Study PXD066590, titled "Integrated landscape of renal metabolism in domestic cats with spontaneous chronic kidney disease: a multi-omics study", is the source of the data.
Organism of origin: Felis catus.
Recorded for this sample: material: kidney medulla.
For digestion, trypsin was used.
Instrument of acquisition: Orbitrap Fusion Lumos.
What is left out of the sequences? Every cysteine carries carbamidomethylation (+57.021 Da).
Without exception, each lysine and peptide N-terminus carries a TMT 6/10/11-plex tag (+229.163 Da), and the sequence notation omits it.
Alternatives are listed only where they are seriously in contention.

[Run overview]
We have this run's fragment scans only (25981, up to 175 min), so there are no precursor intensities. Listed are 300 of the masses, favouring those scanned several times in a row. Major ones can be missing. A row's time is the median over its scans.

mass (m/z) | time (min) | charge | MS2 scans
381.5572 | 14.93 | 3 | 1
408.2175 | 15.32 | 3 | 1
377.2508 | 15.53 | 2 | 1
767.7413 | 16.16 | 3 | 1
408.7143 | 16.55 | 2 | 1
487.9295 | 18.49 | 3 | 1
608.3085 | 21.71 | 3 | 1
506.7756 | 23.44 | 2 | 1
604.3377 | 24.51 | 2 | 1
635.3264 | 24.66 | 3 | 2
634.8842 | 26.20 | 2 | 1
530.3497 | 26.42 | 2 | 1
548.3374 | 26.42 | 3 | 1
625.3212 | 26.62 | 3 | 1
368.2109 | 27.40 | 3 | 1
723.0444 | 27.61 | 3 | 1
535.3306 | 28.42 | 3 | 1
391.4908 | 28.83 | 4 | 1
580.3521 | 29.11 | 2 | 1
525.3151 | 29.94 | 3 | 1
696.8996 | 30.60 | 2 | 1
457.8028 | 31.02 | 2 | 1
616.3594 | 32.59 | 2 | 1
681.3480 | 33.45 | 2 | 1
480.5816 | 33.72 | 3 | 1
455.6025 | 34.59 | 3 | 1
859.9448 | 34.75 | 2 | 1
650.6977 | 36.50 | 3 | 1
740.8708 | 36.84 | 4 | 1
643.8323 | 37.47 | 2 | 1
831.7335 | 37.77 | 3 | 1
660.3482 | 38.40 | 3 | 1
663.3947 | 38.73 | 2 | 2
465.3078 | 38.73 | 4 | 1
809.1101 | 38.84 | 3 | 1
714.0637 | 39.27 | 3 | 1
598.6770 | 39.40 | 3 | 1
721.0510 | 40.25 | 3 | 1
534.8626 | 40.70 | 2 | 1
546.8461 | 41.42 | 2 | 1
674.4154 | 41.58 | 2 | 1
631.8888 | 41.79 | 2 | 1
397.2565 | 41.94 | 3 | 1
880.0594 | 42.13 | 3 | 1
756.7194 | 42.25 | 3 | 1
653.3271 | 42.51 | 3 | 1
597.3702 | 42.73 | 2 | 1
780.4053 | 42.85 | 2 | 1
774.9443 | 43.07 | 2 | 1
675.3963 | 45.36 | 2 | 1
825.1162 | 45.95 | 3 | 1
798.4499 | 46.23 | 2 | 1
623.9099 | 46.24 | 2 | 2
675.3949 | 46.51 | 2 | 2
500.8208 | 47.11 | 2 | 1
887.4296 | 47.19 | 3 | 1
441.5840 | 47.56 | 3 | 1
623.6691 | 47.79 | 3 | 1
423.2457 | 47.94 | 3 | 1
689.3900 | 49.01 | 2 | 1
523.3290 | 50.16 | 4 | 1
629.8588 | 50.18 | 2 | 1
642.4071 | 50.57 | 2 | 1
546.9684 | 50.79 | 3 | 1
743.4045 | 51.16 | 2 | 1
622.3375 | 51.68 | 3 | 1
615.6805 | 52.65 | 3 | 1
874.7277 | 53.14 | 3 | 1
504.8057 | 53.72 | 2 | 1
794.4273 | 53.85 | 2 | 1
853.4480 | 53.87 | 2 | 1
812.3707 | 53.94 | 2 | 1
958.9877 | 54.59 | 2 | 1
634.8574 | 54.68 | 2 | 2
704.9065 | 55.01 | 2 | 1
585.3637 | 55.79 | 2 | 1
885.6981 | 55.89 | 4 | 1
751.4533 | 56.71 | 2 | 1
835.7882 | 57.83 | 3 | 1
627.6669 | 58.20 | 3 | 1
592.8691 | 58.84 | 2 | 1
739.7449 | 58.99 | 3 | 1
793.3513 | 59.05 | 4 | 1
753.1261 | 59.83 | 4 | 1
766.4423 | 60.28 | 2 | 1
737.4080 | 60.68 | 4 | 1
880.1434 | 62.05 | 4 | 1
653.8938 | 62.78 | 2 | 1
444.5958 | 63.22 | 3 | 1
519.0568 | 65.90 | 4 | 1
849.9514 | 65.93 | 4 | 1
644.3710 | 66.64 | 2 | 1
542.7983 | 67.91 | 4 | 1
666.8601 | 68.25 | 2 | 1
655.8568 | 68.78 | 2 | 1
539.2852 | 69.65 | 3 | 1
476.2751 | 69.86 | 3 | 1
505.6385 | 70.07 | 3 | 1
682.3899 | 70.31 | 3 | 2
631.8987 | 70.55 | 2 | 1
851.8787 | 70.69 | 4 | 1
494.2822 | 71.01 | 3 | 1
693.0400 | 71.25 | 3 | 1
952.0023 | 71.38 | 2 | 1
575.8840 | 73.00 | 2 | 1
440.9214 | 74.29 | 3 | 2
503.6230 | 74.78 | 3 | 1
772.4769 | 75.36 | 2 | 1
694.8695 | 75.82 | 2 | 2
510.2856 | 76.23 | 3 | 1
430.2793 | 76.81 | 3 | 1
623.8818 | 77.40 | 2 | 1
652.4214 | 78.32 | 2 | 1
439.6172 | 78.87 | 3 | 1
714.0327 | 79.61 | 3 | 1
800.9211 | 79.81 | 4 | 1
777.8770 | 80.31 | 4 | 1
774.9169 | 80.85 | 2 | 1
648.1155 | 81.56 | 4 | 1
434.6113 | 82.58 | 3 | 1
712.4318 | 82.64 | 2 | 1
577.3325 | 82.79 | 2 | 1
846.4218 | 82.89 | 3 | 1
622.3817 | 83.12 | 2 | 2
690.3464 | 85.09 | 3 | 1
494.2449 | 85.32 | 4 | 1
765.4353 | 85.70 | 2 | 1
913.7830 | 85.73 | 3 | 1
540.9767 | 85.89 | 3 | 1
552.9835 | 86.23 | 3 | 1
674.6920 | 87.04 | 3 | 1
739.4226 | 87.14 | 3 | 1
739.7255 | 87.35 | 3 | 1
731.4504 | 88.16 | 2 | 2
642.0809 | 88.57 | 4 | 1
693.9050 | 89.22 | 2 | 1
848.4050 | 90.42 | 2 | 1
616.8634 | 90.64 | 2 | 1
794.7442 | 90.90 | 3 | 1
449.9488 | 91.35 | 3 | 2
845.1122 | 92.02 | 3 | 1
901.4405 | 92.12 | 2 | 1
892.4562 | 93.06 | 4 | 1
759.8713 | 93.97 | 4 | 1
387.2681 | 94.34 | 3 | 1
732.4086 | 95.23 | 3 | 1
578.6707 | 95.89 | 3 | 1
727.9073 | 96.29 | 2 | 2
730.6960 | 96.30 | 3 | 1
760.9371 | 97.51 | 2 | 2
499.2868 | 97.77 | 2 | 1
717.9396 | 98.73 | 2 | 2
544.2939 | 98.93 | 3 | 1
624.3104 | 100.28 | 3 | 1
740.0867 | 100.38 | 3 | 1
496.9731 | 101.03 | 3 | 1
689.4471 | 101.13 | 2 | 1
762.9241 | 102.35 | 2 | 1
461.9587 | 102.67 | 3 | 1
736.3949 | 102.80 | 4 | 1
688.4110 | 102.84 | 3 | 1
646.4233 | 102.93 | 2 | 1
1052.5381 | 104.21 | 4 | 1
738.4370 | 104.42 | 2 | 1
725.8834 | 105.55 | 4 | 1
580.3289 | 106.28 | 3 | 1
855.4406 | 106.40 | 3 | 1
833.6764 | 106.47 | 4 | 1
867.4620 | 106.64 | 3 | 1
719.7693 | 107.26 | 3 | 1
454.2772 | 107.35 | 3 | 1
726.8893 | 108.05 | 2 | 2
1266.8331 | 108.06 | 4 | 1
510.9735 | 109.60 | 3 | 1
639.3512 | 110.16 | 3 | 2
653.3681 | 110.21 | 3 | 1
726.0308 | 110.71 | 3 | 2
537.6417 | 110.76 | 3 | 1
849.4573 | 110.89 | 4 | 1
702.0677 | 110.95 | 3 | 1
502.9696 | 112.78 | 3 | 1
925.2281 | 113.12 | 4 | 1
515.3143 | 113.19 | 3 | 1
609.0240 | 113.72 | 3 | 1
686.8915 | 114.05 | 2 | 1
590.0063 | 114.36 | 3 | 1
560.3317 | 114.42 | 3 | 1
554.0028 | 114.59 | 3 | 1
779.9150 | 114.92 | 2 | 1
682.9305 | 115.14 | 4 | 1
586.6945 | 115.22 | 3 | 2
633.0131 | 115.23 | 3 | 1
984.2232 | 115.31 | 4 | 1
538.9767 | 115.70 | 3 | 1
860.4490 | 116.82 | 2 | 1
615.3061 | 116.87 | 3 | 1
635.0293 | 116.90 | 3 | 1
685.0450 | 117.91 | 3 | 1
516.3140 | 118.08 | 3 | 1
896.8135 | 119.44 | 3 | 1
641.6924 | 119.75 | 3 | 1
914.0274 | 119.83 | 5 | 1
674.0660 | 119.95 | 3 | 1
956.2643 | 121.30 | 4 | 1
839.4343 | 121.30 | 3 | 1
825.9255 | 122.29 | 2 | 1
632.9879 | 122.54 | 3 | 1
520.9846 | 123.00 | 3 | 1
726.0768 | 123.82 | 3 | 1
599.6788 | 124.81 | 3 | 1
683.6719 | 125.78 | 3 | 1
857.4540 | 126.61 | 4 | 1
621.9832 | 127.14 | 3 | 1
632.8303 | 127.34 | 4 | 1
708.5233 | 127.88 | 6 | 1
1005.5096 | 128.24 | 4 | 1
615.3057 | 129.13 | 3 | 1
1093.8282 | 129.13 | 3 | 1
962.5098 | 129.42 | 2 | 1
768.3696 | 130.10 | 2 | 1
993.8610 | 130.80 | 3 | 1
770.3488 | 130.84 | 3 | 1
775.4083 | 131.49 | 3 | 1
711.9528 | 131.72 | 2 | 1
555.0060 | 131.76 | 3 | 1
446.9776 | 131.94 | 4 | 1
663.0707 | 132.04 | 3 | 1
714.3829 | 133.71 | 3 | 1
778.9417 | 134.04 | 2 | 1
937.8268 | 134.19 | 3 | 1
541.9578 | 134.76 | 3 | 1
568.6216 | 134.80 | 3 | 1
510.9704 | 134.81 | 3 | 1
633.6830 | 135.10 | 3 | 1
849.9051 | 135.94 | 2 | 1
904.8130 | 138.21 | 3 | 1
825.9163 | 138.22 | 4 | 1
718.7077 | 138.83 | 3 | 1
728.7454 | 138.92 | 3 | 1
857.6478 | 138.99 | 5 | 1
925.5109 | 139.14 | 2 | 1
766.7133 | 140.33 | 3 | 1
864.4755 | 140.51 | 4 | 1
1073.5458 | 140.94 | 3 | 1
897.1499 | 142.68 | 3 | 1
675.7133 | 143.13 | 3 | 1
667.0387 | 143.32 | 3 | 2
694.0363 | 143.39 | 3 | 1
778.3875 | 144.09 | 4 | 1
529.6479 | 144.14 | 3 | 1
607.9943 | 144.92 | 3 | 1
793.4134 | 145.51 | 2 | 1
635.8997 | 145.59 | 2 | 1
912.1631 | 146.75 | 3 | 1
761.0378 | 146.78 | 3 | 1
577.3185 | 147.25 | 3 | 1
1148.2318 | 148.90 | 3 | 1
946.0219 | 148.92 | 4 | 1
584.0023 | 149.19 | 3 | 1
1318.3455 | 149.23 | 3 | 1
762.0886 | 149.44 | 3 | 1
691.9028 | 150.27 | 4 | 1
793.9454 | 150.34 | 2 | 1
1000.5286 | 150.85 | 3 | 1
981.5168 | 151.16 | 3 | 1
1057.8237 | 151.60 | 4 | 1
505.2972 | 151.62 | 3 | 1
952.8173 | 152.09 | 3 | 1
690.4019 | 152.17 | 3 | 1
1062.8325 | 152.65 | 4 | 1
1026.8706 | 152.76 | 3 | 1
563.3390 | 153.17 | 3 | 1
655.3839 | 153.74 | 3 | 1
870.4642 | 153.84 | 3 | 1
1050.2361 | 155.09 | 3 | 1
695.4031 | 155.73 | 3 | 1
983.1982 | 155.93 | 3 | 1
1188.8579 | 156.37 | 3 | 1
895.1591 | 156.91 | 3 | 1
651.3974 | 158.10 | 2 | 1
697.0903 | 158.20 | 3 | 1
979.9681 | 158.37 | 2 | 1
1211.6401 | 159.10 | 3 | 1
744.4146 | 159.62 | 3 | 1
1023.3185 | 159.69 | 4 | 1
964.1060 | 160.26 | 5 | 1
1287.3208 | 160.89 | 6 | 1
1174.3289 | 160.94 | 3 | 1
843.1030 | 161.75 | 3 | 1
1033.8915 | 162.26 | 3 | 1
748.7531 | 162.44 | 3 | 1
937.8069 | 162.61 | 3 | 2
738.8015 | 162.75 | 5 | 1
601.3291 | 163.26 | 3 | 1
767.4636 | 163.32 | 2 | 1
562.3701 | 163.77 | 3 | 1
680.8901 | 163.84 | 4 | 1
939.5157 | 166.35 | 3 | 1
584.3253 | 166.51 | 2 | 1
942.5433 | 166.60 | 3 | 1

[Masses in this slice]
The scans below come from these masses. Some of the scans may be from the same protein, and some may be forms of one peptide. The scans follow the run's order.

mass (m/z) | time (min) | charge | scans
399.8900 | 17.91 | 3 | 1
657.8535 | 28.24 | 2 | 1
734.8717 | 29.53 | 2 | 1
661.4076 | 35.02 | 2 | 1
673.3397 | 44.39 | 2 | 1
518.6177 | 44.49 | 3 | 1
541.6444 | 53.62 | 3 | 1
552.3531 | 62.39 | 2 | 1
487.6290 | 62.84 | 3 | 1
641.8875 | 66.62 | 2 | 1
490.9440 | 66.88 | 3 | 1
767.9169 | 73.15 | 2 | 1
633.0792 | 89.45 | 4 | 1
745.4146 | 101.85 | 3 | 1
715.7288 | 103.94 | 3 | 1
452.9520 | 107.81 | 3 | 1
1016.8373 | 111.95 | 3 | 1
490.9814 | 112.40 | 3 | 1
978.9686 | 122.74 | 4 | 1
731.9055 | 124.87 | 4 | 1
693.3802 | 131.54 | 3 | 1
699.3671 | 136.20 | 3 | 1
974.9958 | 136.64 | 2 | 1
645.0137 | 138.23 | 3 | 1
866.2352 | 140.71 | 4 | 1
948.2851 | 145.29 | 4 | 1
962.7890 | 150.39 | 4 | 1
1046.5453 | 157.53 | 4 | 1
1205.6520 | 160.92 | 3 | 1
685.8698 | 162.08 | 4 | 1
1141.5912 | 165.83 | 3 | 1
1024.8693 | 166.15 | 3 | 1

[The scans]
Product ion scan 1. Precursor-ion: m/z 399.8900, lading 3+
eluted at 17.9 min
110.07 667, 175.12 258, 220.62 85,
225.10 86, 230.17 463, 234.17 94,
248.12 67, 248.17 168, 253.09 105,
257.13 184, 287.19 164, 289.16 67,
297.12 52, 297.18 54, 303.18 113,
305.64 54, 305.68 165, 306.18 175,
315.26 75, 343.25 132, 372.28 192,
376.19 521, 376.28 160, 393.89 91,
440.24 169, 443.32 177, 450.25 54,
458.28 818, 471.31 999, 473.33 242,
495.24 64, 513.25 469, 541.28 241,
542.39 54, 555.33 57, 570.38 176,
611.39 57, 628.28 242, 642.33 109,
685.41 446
ID: GLAVDHSNR
Estimated probability: 99%
Assigned peaks: imm. H (110.07), y1 (175.12), int. HS (225.10), whole tag (230.17), y4-H2O++ (248.12), int. DH (253.09), y4++ (257.13), b1 (287.19), y2 (289.16), y5-H2O++ (305.64), a2 (372.28), y3 (376.19), precursor-H2O+++ (393.89), a3 (443.32), b3 (471.31), y4-H2O (495.24), y4 (513.25), a4 (542.39), b4 (570.38), y5 (628.28), b5 (685.41)

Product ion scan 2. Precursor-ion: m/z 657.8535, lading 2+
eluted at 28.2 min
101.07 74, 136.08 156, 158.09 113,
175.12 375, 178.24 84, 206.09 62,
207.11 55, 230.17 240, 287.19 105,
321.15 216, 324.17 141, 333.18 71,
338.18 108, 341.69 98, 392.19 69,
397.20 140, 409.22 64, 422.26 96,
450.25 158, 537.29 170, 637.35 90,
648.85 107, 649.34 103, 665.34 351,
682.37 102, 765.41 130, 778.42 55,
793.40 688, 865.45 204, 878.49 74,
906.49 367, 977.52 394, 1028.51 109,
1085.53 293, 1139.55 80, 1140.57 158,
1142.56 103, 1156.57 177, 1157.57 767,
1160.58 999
ID: GPDPNVPAYR
Estimated probability: 50%
Assigned peaks: imm. Y (136.08), y1-NH3 (158.09), y1 (175.12), whole tag (230.17), b1 (287.19), y2-NH3 (321.15), y2 (338.18), y3-NH3 (392.19), y3 (409.22), precursor-H2O++ (648.85), precursor-NH3++ (649.34), a7 (878.49), b7 (906.49), b8 (977.52), y9 (1028.51)

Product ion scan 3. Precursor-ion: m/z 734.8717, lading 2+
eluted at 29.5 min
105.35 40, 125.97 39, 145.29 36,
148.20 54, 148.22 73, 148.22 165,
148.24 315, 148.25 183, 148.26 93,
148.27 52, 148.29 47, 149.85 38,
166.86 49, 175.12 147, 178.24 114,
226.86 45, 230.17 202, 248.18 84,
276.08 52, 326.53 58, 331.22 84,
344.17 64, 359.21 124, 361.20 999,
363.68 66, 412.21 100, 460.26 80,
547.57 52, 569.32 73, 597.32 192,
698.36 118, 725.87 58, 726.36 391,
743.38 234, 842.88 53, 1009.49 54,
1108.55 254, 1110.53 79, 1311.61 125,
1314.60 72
ID: ETHEPLGDWR
Estimated probability: 99%
Assigned peaks: y1 (175.12), whole tag (230.17), a1 (331.22), y2-NH3 (344.17), b1 (359.21), y2 (361.20), y6-NH3++ (363.68), b5++ (412.21), b2 (460.26), a3 (569.32), b3 (597.32), a4 (698.36), precursor-H2O++ (725.87), b4 (726.36), y6 (743.38), y8 (1009.49), b8 (1108.55), y9 (1110.53)

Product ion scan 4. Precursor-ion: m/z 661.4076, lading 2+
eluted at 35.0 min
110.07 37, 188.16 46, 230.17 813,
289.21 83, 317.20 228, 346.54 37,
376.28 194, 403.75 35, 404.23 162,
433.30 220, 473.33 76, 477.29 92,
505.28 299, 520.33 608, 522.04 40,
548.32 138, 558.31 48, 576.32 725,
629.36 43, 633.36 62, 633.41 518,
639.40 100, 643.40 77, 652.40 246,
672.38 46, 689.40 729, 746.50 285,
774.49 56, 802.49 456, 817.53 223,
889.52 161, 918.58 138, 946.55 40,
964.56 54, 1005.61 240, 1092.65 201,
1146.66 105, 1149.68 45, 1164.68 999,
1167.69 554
ID: SSTAIISGK
Estimated probability: 99%
Assigned peaks: whole tag (230.17), a1 (289.21), b1 (317.20), y1 (376.28), b2 (404.23), y2 (433.30), a3 (477.29), b3 (505.28), y3 (520.33), a4 (548.32), b4-H2O (558.31), b4 (576.32), y4 (633.41), precursor-H2O++ (652.40), b5 (689.40), y5 (746.50), a6 (774.49), b6 (802.49), y6 (817.53), b7 (889.52), y7 (918.58), b8 (946.55), y8 (1005.61)

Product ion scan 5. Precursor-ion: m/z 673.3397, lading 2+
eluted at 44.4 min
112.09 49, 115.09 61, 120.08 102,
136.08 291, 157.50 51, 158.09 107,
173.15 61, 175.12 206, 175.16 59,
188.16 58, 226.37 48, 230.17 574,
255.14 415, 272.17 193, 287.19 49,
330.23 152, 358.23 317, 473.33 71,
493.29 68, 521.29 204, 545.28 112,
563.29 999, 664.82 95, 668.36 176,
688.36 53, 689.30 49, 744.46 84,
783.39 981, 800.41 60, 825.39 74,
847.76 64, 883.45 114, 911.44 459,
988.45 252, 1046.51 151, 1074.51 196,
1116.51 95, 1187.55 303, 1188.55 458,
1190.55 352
ID: QYFDQYPR
Estimated probability: 99%
Assigned peaks: imm. R-NH3 (112.09), imm. F (120.08), imm. Y (136.08), y1-NH3 (158.09), y1 (175.12), whole tag (230.17), y2-NH3 (255.14), y2 (272.17), a1 (330.23), b1 (358.23), a2 (493.29), b2 (521.29), y4-H2O (545.28), y4 (563.29), precursor-NH3++ (664.82), b3 (668.36), b4 (783.39), y6 (825.39), a5 (883.45), b5 (911.44), y7 (988.45), a6 (1046.51), b6 (1074.51)

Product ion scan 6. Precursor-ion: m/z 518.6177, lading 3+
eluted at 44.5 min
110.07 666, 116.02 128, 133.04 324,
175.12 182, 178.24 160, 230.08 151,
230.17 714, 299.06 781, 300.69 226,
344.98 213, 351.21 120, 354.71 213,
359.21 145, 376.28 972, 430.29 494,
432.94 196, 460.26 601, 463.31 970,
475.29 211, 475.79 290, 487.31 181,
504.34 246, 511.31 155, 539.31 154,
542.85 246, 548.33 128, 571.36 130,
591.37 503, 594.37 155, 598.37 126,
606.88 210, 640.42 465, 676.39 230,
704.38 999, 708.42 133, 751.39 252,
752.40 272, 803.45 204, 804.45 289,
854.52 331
ID: ETPFVCSQK
Estimated probability: 99%
Assigned peaks: imm. C(cam) (133.04), whole tag (230.17), b1 (359.21), y1 (376.28), b2 (460.26), y2-NH3 (487.31), y2 (504.34), y3 (591.37), a4 (676.39), b4 (704.38), y4 (751.39), b5 (803.45)

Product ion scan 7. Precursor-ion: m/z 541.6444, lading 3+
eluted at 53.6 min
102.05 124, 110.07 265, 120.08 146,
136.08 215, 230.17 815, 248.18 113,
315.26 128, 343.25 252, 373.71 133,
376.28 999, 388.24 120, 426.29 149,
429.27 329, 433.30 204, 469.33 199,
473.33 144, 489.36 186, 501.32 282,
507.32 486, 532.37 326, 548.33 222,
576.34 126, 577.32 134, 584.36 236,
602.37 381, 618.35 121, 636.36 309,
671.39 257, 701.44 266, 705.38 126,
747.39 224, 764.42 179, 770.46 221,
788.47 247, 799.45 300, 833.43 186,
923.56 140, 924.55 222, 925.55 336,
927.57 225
ID: GTITVSAQEMK
Estimated probability: 99%
Assigned peaks: imm. E (102.05), whole tag (230.17), y4-H2O++ (373.71), y1 (376.28), b2 (388.24), a3 (473.33), b3 (501.32), y2 (507.32), b4-H2O (584.36), b4 (602.37), y9++ (618.35), y3 (636.36), b5 (701.44), y4-NH3 (747.39), y4 (764.42), b6-H2O (770.46), b6 (788.47)
Further peaks fit a co-eluting peptide: AQFEQLQDGK [z=3] - b2 (429.27), y2 (433.30), y3 (548.33), b3 (576.34), b4 (705.38), b5 (833.43)

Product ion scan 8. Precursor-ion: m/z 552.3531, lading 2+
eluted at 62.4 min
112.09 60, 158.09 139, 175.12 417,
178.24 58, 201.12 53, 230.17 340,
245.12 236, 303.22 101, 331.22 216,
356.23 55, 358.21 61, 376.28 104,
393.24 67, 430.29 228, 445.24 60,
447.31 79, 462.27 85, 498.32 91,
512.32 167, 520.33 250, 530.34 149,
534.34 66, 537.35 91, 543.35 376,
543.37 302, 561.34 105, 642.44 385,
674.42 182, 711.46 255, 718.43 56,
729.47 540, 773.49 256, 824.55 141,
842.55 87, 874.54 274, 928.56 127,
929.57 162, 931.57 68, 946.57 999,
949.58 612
ID: TVLVSLSR
Estimated probability: 99%
Assigned peaks: imm. R-NH3 (112.09), y1-NH3 (158.09), y1 (175.12), int. SL (201.12), whole tag (230.17), y2-NH3 (245.12), a1 (303.22), b1 (331.22), y3-NH3 (358.21), b2 (430.29), y4-NH3 (445.24), y4 (462.27), precursor-H2O++ (543.35), b3 (543.37), y5 (561.34), b4 (642.44), y6 (674.42), b5-H2O (711.46), b5 (729.47), y7 (773.49), b6-H2O (824.55), b6 (842.55)

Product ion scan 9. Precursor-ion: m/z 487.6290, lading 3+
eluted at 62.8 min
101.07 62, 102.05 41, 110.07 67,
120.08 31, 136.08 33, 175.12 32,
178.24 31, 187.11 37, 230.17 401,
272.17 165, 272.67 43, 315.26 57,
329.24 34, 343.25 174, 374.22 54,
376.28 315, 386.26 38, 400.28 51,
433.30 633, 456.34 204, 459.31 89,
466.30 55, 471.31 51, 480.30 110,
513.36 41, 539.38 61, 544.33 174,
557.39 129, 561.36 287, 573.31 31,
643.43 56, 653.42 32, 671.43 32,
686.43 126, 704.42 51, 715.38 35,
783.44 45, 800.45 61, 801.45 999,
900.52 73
ID: LITEDVQGK
Estimated probability: 99%
Assigned peaks: imm. Q (101.07), imm. E (102.05), whole tag (230.17), y3-NH3++ (272.67), a1 (315.26), b1 (343.25), y1 (376.28), y2 (433.30), b2 (456.34), b3-H2O (539.38), y3-NH3 (544.33), b3 (557.39), y3 (561.36), b4 (686.43), b5-H2O (783.44), b5 (801.45), b6 (900.52)

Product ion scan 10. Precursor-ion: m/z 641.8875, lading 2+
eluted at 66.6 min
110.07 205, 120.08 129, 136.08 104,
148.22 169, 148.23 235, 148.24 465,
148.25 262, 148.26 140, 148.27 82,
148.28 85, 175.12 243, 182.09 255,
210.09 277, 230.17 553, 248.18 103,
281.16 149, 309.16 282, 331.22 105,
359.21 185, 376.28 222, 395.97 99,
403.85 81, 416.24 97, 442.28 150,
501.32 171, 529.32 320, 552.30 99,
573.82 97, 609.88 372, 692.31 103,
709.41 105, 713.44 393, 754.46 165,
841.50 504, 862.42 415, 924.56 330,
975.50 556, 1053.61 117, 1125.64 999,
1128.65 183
ID: EGILAQPLGR
Estimated probability: 99%
Assigned peaks: y1 (175.12), whole tag (230.17), a1 (331.22), b1 (359.21), b2 (416.24), y4 (442.28), a3 (501.32), b3 (529.32), b5 (713.44), y7 (754.46), b6 (841.50), y9 (924.56)

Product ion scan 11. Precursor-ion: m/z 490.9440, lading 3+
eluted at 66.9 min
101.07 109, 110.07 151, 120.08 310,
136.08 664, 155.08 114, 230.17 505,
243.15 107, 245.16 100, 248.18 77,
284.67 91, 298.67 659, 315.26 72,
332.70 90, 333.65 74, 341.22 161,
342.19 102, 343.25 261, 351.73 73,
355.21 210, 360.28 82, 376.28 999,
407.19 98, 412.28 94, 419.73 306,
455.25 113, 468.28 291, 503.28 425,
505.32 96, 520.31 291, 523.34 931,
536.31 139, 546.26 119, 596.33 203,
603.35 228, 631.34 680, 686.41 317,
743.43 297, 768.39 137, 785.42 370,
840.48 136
ID: ICQPGYFK
Estimated probability: 99%
Assigned peaks: imm. Q (101.07), imm. F (120.08), imm. Y (136.08), int. PG (155.08), whole tag (230.17), a1 (315.26), b1 (343.25), y1 (376.28), b2 (503.28), y2 (523.34), a3 (603.35), b3 (631.34), y3 (686.41), y4 (743.43), b5-NH3 (768.39), b5 (785.42), y5 (840.48)

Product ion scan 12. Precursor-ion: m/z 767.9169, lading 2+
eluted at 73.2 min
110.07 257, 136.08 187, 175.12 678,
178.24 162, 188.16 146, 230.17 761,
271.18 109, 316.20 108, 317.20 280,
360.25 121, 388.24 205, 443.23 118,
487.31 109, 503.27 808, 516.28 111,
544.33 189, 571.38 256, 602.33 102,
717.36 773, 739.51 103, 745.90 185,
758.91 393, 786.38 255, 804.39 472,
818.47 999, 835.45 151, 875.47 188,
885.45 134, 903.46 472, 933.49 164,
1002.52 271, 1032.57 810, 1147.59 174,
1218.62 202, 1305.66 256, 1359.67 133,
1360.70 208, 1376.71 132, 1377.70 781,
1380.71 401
ID: SADVDSVVSGTLR
Estimated probability: 99%
Assigned peaks: y1 (175.12), whole tag (230.17), y2-NH3 (271.18), b1 (317.20), a2 (360.25), b2 (388.24), b3 (503.27), y5-NH3 (516.28), b4 (602.33), b5 (717.36), precursor-H2O++ (758.91), b6-H2O (786.38), b6 (804.39), y8 (818.47), a7 (875.47), b7-H2O (885.45), b7 (903.46), y9 (933.49), b8 (1002.52), y10 (1032.57), y11 (1147.59), y12 (1218.62), b12 (1360.70)

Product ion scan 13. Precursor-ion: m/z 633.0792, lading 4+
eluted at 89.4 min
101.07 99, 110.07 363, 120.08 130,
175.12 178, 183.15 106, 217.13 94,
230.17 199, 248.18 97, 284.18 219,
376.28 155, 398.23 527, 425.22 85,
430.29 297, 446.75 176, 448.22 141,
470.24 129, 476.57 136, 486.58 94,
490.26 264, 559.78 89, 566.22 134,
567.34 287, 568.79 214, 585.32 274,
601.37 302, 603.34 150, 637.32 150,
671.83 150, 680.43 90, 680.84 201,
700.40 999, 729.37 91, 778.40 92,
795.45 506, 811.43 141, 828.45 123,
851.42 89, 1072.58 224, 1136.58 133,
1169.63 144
ID: SLHLDPEDHSPPFQPISVER
Estimated probability: 99%
Assigned peaks: imm. Q (101.07), imm. H (110.07), imm. F (120.08), y1 (175.12), whole tag (230.17), b3++ (284.18), b5++ (398.23), b9+++ (425.22), b2 (430.29), int. PPFQ (470.24), b11+++ (486.58), y4 (490.26), b8-H2O++ (559.78), int. PEDHS (566.22), b3 (567.34), b8++ (568.79), y10++ (585.32), y5 (603.34), b9++ (637.32), b10-H2O++ (671.83), b4 (680.43), b10++ (680.84), y6 (700.40), b11++ (729.37), b5 (795.45), y7-NH3 (811.43), y7 (828.45), b13++ (851.42), y9 (1072.58), b8 (1136.58), y10 (1169.63)

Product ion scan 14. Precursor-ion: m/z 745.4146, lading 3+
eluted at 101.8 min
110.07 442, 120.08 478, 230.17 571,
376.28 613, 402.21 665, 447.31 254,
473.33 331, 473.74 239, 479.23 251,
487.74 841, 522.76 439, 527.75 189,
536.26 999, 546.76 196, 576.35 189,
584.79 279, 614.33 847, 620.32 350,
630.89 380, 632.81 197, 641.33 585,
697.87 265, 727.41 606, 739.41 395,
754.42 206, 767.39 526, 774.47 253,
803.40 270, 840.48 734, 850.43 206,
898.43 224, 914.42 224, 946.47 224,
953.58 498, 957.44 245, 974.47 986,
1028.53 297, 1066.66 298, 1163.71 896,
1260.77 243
ID: RCAADGNPPLLLLPENVR
Estimated probability: 90%
Assigned peaks: whole tag (230.17), b5++ (402.21), b7-NH3++ (479.23), b7++ (487.74), b8-NH3++ (527.75), b8++ (536.26), b9++ (584.79), y5 (614.33), y11++ (630.89), b10++ (641.33), b11++ (697.87), y6 (727.41), precursor-H2O+++ (739.41), b12++ (754.42), b5 (803.40), a7 (946.47), y8 (953.58), b7-NH3 (957.44), b7 (974.47), y9 (1066.66), y10 (1163.71), y11 (1260.77)
Further peaks fit a co-eluting peptide: EFNFM[+15.9949]HGVGMTYEAK [z=3] - y1 (376.28), y2 (447.31), y3 (576.35), b3 (620.32), b4 (767.39), b5 (914.42), y7 (1028.53)

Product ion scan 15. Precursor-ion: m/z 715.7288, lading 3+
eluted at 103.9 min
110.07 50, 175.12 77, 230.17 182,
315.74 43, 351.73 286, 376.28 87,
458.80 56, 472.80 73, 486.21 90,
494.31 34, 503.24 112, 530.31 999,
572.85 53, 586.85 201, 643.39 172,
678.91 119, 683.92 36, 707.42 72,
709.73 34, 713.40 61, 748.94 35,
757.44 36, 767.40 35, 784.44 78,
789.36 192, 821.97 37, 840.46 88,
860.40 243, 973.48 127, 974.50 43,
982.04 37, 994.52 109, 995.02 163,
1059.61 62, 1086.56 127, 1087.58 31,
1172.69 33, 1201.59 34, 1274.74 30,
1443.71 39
ID: KDIEDILAGTQPACR
Estimated probability: 99%
Assigned peaks: y1 (175.12), whole tag (230.17), b2++ (351.73), b4++ (472.80), y4-NH3 (486.21), y4 (503.24), b5++ (530.31), b6++ (586.85), b7++ (643.39), b8++ (678.91), b9++ (707.42), precursor-H2O+++ (709.73), b10-H2O++ (748.94), y7 (789.36), b11++ (821.97), y8 (860.40), y9 (973.48), b5 (1059.61), y10 (1086.56), b6 (1172.69), y11 (1201.59)

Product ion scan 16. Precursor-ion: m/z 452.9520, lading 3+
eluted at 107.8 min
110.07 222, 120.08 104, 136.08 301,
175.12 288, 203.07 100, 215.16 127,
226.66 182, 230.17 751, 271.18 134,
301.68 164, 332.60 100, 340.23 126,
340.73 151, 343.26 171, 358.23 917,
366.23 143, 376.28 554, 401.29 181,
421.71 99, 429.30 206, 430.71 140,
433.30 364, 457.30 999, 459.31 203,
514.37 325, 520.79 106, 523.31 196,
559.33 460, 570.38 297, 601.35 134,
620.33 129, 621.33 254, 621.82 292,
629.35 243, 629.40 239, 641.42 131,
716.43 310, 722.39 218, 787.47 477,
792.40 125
ID: QVIASDLILR
Estimated probability: 99%
Assigned peaks: y1 (175.12), int. SD (203.07), whole tag (230.17), y2-NH3 (271.18), b1 (358.23), y3 (401.29), a2 (429.30), b2 (457.30), y4 (514.37), b3 (570.38), y5 (629.40), b4 (641.42), y6 (716.43), y7 (787.47)

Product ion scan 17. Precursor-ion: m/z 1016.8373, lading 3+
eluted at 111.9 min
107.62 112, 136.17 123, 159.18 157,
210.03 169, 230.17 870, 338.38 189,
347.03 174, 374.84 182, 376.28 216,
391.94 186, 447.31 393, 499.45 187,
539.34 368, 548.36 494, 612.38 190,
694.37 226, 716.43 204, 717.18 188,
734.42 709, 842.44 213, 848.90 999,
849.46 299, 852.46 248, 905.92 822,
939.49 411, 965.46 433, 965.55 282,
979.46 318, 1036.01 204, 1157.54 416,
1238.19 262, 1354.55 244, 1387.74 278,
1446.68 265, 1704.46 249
ID: unidentified

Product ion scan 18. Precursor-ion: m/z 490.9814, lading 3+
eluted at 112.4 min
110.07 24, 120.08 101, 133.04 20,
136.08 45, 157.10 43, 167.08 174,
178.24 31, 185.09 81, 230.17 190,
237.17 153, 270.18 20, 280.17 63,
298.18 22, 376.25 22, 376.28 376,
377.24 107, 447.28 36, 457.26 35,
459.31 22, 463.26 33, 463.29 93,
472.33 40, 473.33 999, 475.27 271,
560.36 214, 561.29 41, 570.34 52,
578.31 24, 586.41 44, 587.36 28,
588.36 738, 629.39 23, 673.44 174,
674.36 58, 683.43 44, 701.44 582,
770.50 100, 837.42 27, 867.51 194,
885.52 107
ID: TGSLLPSLPK
Estimated probability: 99%
Assigned peaks: int. PS-CO (157.10), int. PS-H2O (167.08), int. PS (185.09), whole tag (230.17), y2++ (237.17), int. LPS-H2O (280.17), int. LPS (298.18), y1 (376.28), y5-NH3++ (377.24), a3 (447.28), b3-H2O (457.26), y2 (473.33), b3 (475.27), a4 (560.36), b4-H2O (570.34), y3 (586.41), b4 (588.36), y4 (673.44), b5-H2O (683.43), b5 (701.44), y5 (770.50), b7-H2O (867.51), b7 (885.52)

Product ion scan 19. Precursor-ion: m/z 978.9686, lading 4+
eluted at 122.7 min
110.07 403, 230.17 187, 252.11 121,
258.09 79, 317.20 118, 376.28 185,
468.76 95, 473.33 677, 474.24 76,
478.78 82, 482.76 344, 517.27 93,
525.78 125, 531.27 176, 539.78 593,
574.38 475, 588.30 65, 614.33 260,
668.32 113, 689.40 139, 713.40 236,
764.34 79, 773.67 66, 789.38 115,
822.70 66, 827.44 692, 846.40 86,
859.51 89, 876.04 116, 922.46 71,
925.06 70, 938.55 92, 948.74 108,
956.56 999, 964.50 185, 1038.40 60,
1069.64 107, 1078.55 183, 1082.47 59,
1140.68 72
ID: SPAEVNHNPCLENN[+0.9840]GGCTHFCFALPGLDTPK
Estimated probability: 80%
Assigned peaks: imm. H (110.07), whole tag (230.17), int. NH (252.11), int. PC (258.09), b1 (317.20), y1 (376.28), y2 (473.33), b7-NH3++ (474.24), y7++ (478.78), b7++ (482.76), b8-NH3++ (531.27), b8++ (539.78), y3 (574.38), b9++ (588.30), b4 (614.33), b10++ (668.32), y4 (689.40), b5 (713.40), b19+++ (773.67), b12++ (789.38), b20+++ (822.70), b6 (827.44), b13++ (846.40), y6 (859.51), b21+++ (876.04), b22+++ (925.06), y7-H2O (938.55), b23+++ (948.74), y7 (956.56), b7 (964.50), y8 (1069.64), b8 (1078.55), b18-H2O++ (1082.47), y9 (1140.68)

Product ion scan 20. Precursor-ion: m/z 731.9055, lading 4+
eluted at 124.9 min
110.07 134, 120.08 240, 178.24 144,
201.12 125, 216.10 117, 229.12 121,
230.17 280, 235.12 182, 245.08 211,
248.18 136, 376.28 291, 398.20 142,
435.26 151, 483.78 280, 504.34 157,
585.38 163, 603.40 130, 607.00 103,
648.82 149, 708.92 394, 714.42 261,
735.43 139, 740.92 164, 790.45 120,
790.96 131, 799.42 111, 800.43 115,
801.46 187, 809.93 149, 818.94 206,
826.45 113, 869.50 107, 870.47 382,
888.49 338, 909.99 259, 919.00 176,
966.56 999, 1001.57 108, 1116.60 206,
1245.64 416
ID: no reliable match
Several fragments fit a peptide of similar m/z: LIEESSIDEVVVTNTVPHEVQK [z=4] - y1 (376.28), y2 (504.34), b3 (585.38), y3 (603.40), b4 (714.42), b5 (801.46), y5 (869.50), b6 (888.49), y6 (966.56), b7 (1001.57), b8 (1116.60), b9 (1245.64)

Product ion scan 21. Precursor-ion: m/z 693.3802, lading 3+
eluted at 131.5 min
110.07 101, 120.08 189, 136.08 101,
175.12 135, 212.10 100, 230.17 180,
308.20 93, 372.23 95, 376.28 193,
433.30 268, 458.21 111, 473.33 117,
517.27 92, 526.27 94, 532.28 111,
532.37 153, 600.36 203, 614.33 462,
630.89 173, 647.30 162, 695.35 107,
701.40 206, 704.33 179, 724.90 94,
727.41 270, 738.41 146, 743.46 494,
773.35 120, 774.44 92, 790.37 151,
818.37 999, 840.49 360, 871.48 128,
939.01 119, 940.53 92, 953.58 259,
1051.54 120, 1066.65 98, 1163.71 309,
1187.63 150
Compared with scan 14, the neutral mass is about 156.10 Da lighter. The peaks in common include that scan's y5, y6, y8, y9, y10 and y11++. Moved by the same mass: that scan's b5 to 647.30 (b4 here), b7 to 818.37 (b6 here).
ID: CAADGNPPLLLLPENVR
Estimated probability: 99%
Assigned peaks: y1 (175.12), int. NP (212.10), whole tag (230.17), int. PPL (308.20), y4 (517.27), b3 (532.28), y5 (614.33), y11++ (630.89), b4 (647.30), b5 (704.33), y6 (727.41), a6 (790.37), b6 (818.37), y7 (840.49), y8 (953.58), y9 (1066.65), y10 (1163.71)

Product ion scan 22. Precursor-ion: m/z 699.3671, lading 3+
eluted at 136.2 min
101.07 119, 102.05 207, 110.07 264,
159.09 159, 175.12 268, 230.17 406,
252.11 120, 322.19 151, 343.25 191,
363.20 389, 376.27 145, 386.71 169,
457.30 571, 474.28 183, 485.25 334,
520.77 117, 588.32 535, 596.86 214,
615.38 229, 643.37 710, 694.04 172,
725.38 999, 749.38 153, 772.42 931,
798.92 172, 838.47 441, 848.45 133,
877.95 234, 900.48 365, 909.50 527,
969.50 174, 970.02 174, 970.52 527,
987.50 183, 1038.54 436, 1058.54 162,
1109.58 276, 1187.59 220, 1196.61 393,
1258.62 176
ID: INWEQSAEAIHNWIR
Estimated probability: 99%
Assigned peaks: imm. Q (101.07), imm. E (102.05), imm. H (110.07), imm. W (159.09), y1 (175.12), whole tag (230.17), int. HN (252.11), int. AIH (322.19), b1 (343.25), y5++ (363.20), b2 (457.30), y3 (474.28), y4 (588.32), a3 (615.38), b3 (643.37), y5 (725.38), b4 (772.42), y6 (838.47), b5 (900.48), y7 (909.50), b6-H2O (969.50), b6 (987.50), y8 (1038.54), b7 (1058.54), y9 (1109.58), b8 (1187.59), y10 (1196.61), b9 (1258.62)

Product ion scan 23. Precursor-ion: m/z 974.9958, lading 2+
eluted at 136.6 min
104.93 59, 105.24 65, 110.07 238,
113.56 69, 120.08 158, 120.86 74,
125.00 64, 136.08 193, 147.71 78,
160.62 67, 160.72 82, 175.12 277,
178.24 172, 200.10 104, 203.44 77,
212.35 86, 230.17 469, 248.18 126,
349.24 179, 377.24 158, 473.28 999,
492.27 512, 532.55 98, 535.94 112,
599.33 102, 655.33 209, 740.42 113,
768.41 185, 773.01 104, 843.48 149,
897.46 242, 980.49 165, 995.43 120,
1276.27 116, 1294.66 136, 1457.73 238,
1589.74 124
ID: FDYIETVTYDGIQR
Estimated probability: 99%
Assigned peaks: imm. F (120.08), imm. Y (136.08), y1 (175.12), whole tag (230.17), a1 (349.24), b1 (377.24), y4 (473.28), b2 (492.27), b3 (655.33), a4 (740.42), b4 (768.41), b5 (897.46), b6-H2O (980.49), y11 (1294.66), y12 (1457.73)

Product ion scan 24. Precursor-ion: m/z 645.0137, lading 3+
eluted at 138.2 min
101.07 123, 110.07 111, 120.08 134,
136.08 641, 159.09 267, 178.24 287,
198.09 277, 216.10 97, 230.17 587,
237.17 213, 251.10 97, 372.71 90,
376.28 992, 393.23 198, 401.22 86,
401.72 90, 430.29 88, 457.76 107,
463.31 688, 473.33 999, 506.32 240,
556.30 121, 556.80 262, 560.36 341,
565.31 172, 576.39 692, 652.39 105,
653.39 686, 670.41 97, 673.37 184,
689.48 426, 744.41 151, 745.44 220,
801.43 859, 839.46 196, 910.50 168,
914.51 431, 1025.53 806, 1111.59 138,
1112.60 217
ID: YLFWADYGQSPK
Estimated probability: 99%
Assigned peaks: imm. Q (101.07), imm. F (120.08), imm. Y (136.08), imm. W (159.09), int. QS-H2O (198.09), int. QS (216.10), whole tag (230.17), y2++ (237.17), y1 (376.28), b1 (393.23), y2 (473.33), b2 (506.32), y3 (560.36), b3 (653.39), y4-H2O (670.41), y5 (745.44), b4 (839.46), b5 (910.50), b6 (1025.53)
Further peaks fit a co-eluting peptide: LSENAGIQSLLLSK [z=3] - b2 (430.29), y2 (463.31), y3 (576.39), b4 (673.37), y4 (689.48), b5 (744.41), b6 (801.43), b7 (914.51)

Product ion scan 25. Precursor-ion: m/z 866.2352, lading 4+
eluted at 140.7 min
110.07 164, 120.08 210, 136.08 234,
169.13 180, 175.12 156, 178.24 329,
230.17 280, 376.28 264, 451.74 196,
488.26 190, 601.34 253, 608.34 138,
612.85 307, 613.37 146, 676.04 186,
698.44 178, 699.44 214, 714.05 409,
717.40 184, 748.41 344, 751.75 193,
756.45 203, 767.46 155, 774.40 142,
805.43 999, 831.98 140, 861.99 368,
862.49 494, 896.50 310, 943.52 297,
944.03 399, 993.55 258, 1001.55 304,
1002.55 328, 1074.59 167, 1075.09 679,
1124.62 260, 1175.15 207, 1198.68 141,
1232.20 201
ID: EEIFGPVLTVYVYPDDKYKETLR
Estimated probability: 90%
Assigned peaks: imm. F (120.08), imm. Y (136.08), y1 (175.12), whole tag (230.17), b2 (488.26), b3 (601.34), y7++ (698.44), b4 (748.41), b5 (805.43), y10++ (861.99), y10++ isotope (862.49), y11++ (943.52), y11++ isotope (944.03), b7 (1001.55), b7 isotope (1002.55), y13++ (1074.59)

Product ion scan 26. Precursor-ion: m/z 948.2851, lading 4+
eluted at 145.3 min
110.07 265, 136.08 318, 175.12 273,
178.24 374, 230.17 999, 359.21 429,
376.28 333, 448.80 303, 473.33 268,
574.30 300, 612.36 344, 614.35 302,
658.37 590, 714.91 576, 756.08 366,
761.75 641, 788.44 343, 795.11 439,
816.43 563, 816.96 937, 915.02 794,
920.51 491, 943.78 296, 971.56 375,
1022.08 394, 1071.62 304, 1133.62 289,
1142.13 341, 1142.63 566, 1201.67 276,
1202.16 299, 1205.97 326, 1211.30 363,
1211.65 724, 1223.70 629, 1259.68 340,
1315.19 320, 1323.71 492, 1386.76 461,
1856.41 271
ID: EPIMKEEIFGPVLTVYVYPDDKYK
Estimated probability: 99%
Assigned peaks: imm. Y (136.08), whole tag (230.17), b1 (359.21), y1 (376.28), y3++ (448.80), y6++ (612.36), b7++ (658.37), b8++ (714.91), b9++ (788.44), y9-NH3++ (816.43), b10++ (816.96), b12++ (915.02), precursor-H2O++++ (943.78), b13++ (971.56), b14++ (1022.08), b15++ (1071.62), y6 (1223.70), y7 (1386.76)

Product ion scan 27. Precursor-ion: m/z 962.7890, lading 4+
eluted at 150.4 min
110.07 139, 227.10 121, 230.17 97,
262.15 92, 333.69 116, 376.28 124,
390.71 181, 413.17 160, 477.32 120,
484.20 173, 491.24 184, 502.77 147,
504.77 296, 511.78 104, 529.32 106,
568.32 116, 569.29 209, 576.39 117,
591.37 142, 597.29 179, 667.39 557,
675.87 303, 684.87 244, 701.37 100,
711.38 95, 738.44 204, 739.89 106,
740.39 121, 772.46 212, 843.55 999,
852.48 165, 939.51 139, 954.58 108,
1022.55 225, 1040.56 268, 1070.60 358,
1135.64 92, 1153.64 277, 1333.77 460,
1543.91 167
ID: LTFFNSTLNTAGLVPEGEALPIPGAHQPGIVTK
Estimated probability: 90%
Assigned peaks: imm. H (110.07), int. PE (227.10), whole tag (230.17), y1 (376.28), int. PEGE (413.17), y2 (477.32), int. PEGEA (484.20), int. PGAHQ (491.24), y3 (576.39), b3 (591.37), int. PEGEAL (597.29), y11++ (667.39), b4 (738.44), y13++ (772.46), y6 (843.55), b5 (852.48), b6 (939.51), y7-NH3 (954.58), b7-H2O (1022.55), b7 (1040.56), y19++ (1070.60), b8 (1153.64), y11 (1333.77), y13 (1543.91)

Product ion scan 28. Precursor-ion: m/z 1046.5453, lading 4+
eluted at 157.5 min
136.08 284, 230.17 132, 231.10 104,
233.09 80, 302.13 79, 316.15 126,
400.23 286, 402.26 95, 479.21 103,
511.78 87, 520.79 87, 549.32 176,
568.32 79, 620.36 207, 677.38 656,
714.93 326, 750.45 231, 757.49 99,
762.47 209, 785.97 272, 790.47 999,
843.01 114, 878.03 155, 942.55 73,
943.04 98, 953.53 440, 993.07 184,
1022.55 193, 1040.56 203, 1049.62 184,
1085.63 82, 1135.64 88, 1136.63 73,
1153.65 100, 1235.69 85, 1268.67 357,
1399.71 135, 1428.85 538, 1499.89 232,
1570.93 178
ID: ATFAGLYSLDMGEEGDQAITEALAAPSQFVLKPQR
Estimated probability: 99%
Assigned peaks: imm. Y (136.08), whole tag (230.17), int. TE (231.10), int. TEA (302.13), int. SLD (316.15), y3 (400.23), b2 (402.26), int. YSLD (479.21), b3 (549.32), b4 (620.36), b5 (677.38), y10++ (714.93), y11++ (750.45), y4 (757.49), a6 (762.47), y12++ (785.97), b6 (790.47), y14++ (878.03), y15++ (942.55), y15++ isotope (943.04), b7 (953.53), y16++ (993.07), b8-H2O (1022.55), b8 (1040.56), y17++ (1049.62), b9-H2O (1135.64), b9 (1153.65), b10 (1268.67), b11 (1399.71), y10 (1428.85), y11 (1499.89), y12 (1570.93)

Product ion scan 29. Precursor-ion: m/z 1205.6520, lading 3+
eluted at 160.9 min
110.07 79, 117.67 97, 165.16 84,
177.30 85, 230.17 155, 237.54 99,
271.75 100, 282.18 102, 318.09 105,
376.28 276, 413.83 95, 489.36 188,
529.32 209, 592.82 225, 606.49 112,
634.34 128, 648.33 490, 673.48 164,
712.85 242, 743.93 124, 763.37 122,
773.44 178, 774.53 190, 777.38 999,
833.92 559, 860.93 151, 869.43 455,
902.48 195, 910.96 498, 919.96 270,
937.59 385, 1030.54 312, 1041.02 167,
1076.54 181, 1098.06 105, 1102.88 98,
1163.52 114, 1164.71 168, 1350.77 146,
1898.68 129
ID: LADLMEQHQEELATIEALDAGAVYTLALK
Estimated probability: 99%
Assigned peaks: imm. H (110.07), whole tag (230.17), y1 (376.28), y2 (489.36), b3 (529.32), b9++ (648.33), y4 (673.48), b10++ (712.85), b5 (773.44), y5 (774.53), b11++ (777.38), b12++ (833.92), b13-NH3++ (860.93), b13++ (869.43), b6 (902.48), b14-H2O++ (910.96), b14++ (919.96), y6 (937.59), b7 (1030.54), b16++ (1041.02), b17++ (1076.54), y9 (1164.71), y11 (1350.77)

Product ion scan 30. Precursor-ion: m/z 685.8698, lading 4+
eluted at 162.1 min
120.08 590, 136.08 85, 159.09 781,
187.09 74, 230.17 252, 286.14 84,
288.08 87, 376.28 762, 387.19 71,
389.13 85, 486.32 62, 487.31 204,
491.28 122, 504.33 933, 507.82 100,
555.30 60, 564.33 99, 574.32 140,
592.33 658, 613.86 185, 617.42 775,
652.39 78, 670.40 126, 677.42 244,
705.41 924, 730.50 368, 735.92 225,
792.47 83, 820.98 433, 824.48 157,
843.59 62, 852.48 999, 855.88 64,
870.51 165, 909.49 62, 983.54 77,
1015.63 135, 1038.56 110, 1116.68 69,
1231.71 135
ID: GGFTIFWADDGLDTGDLLLQK
Estimated probability: 99%
Assigned peaks: imm. F (120.08), imm. W (159.09), whole tag (230.17), int. DGL (286.14), int. DDG (288.08), y1 (376.28), int. GLDT (387.19), int. DTGD (389.13), y2-H2O (486.32), y2-NH3 (487.31), b3 (491.28), y2 (504.33), a4 (564.33), b4-H2O (574.32), b4 (592.33), y3 (617.42), a5 (677.42), b5 (705.41), y4 (730.50), a6 (824.48), y5 (843.59), b6 (852.48), y7 (1015.63), b7 (1038.56), y8 (1116.68), y9 (1231.71)

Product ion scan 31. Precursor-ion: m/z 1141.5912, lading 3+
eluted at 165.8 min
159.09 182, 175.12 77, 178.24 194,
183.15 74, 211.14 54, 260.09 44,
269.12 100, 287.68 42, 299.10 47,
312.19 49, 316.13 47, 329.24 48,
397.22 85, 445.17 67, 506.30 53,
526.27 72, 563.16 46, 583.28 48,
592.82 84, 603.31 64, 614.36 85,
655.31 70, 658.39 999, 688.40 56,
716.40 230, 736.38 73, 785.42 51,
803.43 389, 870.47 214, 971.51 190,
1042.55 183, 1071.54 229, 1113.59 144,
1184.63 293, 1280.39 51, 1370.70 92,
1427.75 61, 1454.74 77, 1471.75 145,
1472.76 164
ID: VNCISPGNIWTPLWEELAAATPDPTATIR
Estimated probability: 99%
Assigned peaks: imm. W (159.09), y1 (175.12), int. PL-CO (183.15), int. PL (211.14), int. PGN (269.12), int. TPL (312.19), int. WE (316.13), b1 (329.24), int. PLW (397.22), int. WEE (445.17), int. PLWE (526.27), y12++ (592.82), b3 (603.31), int. PLWEE (655.31), y6 (658.39), a4 (688.40), b4 (716.40), b5-H2O (785.42), b5 (803.43), y8 (870.47), y9 (971.51), y10 (1042.55), b8 (1071.54), y11 (1113.59), b9 (1184.63), b10 (1370.70), b11-NH3 (1454.74), b11 (1471.75), b11 isotope (1472.76)

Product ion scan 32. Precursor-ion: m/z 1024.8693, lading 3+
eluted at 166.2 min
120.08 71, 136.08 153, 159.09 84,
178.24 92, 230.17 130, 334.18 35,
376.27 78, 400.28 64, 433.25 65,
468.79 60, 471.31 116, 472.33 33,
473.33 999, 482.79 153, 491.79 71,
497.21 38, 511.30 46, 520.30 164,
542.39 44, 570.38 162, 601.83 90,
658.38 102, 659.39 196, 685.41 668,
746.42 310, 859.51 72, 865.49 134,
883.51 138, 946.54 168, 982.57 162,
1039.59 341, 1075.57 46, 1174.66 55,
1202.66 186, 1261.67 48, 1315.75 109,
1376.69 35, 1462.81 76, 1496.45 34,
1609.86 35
ID: GIAVDPTVGYLFFSDWESLSGEPK
Estimated probability: 99%
Assigned peaks: imm. F (120.08), imm. Y (136.08), imm. W (159.09), whole tag (230.17), int. GYL (334.18), y1 (376.27), b2 (400.28), b3 (471.31), y2 (473.33), int. FFSD (497.21), a4 (542.39), b4 (570.38), y4 (659.39), b5 (685.41), y5 (746.42), y6 (859.51), b7-H2O (865.49), b7 (883.51), y7 (946.54), b8 (982.57), b9 (1039.59), y8 (1075.57), a10 (1174.66), b10 (1202.66), y9 (1261.67), b11 (1315.75), y10 (1376.69), b12 (1462.81), b13 (1609.86)

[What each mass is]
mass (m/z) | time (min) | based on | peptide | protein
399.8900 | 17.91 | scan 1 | GLAVDHSNR | LRP2
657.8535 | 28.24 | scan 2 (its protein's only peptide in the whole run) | GPDPNVPAYR (only a guess) | THBS2, if the peptide is right (rests on one peptide)
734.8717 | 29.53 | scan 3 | ETHEPLGDWR | ALDH4A1
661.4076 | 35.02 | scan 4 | SSTAIISGK | LRP2
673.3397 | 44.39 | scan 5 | QYFDQYPR | TJP1
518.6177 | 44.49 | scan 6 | ETPFVCSQK | LRP2
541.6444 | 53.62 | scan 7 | GTITVSAQEMK | CPNE1
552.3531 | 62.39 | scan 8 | TVLVSLSR | LRP2
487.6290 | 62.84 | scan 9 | LITEDVQGK | RPS3A
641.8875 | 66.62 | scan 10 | EGILAQPLGR | HSD17B14
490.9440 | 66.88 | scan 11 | ICQPGYFK | LRP2
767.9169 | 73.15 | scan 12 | SADVDSVVSGTLR | ALDH4A1
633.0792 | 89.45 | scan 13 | SLHLDPEDHSPPFQPISVER | LRP2
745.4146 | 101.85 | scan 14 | RCAADGNPPLLLLPENVR | LRP2
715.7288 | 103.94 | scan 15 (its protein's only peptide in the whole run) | KDIEDILAGTQPACR | MICU2 (rests on one peptide)
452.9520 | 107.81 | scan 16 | QVIASDLILR | LRP2
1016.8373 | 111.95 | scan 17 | unknown | -
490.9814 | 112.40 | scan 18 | TGSLLPSLPK | LRP2
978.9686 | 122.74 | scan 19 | SPAEVNHNPCLENN[+0.9840]GGCTHFCFALPGLDTPK (uncertain) | LRP2, if the peptide is right
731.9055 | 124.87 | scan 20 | unknown | -
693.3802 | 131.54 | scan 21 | CAADGNPPLLLLPENVR | LRP2
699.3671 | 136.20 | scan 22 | INWEQSAEAIHNWIR | ALDH1L1
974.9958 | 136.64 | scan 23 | FDYIETVTYDGIQR | LRP2
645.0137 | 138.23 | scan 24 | YLFWADYGQSPK | LRP2
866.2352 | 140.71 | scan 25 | EEIFGPVLTVYVYPDDKYKETLR | ALDH4A1
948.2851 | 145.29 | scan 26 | EPIMKEEIFGPVLTVYVYPDDKYK | ALDH4A1
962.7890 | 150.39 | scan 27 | LTFFNSTLNTAGLVPEGEALPIPGAHQPGIVTK | ALDH1L1
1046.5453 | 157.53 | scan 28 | ATFAGLYSLDMGEEGDQAITEALAAPSQFVLKPQR | GSS
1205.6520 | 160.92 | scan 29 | LADLMEQHQEELATIEALDAGAVYTLALK | ALDH1L1
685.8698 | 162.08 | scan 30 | GGFTIFWADDGLDTGDLLLQK | ALDH1L1
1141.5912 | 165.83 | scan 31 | VNCISPGNIWTPLWEELAAATPDPTATIR | HSD17B14
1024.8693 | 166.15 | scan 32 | GIAVDPTVGYLFFSDWESLSGEPK | LRP2

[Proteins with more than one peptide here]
- Scans 1, 4, 6, 8, 11, 13, 14, 16, 18, 21, 23, 24 and 32: 13 peptides of EGF-like domain-containing protein (LRP2, A0ABI8A380). These scans cover residues 512-535, 576-589, 1637-1646, 1815-1822, 2204-2215, 2239-2247, 2401-2420, 2458-2466, 3158-3166, 3634-3641, 4044-4061 and 4448-4457 of its 4651 residues. Scan 19 may belong here too.
- Scans 3, 12, 25 and 26: 4 peptides of Multifunctional fusion protein (ALDH4A1, A0ABI7YPM2). These scans cover residues 326-338, 441-468 and 549-558 of its 607 residues.
- Scans 10 and 31: 2 peptides of Hydroxysteroid 17-beta dehydrogenase 14 (HSD17B14, A0ABI8AA75). These scans cover residues 166-204 of its 257 residues.
- Scans 22, 27, 29 and 30: 4 peptides of 10-formyltetrahydrofolate dehydrogenase (ALDH1L1, A0ABI7XFW3). These scans cover residues 130-150, 211-225, 242-274 and 492-520 of its 902 residues.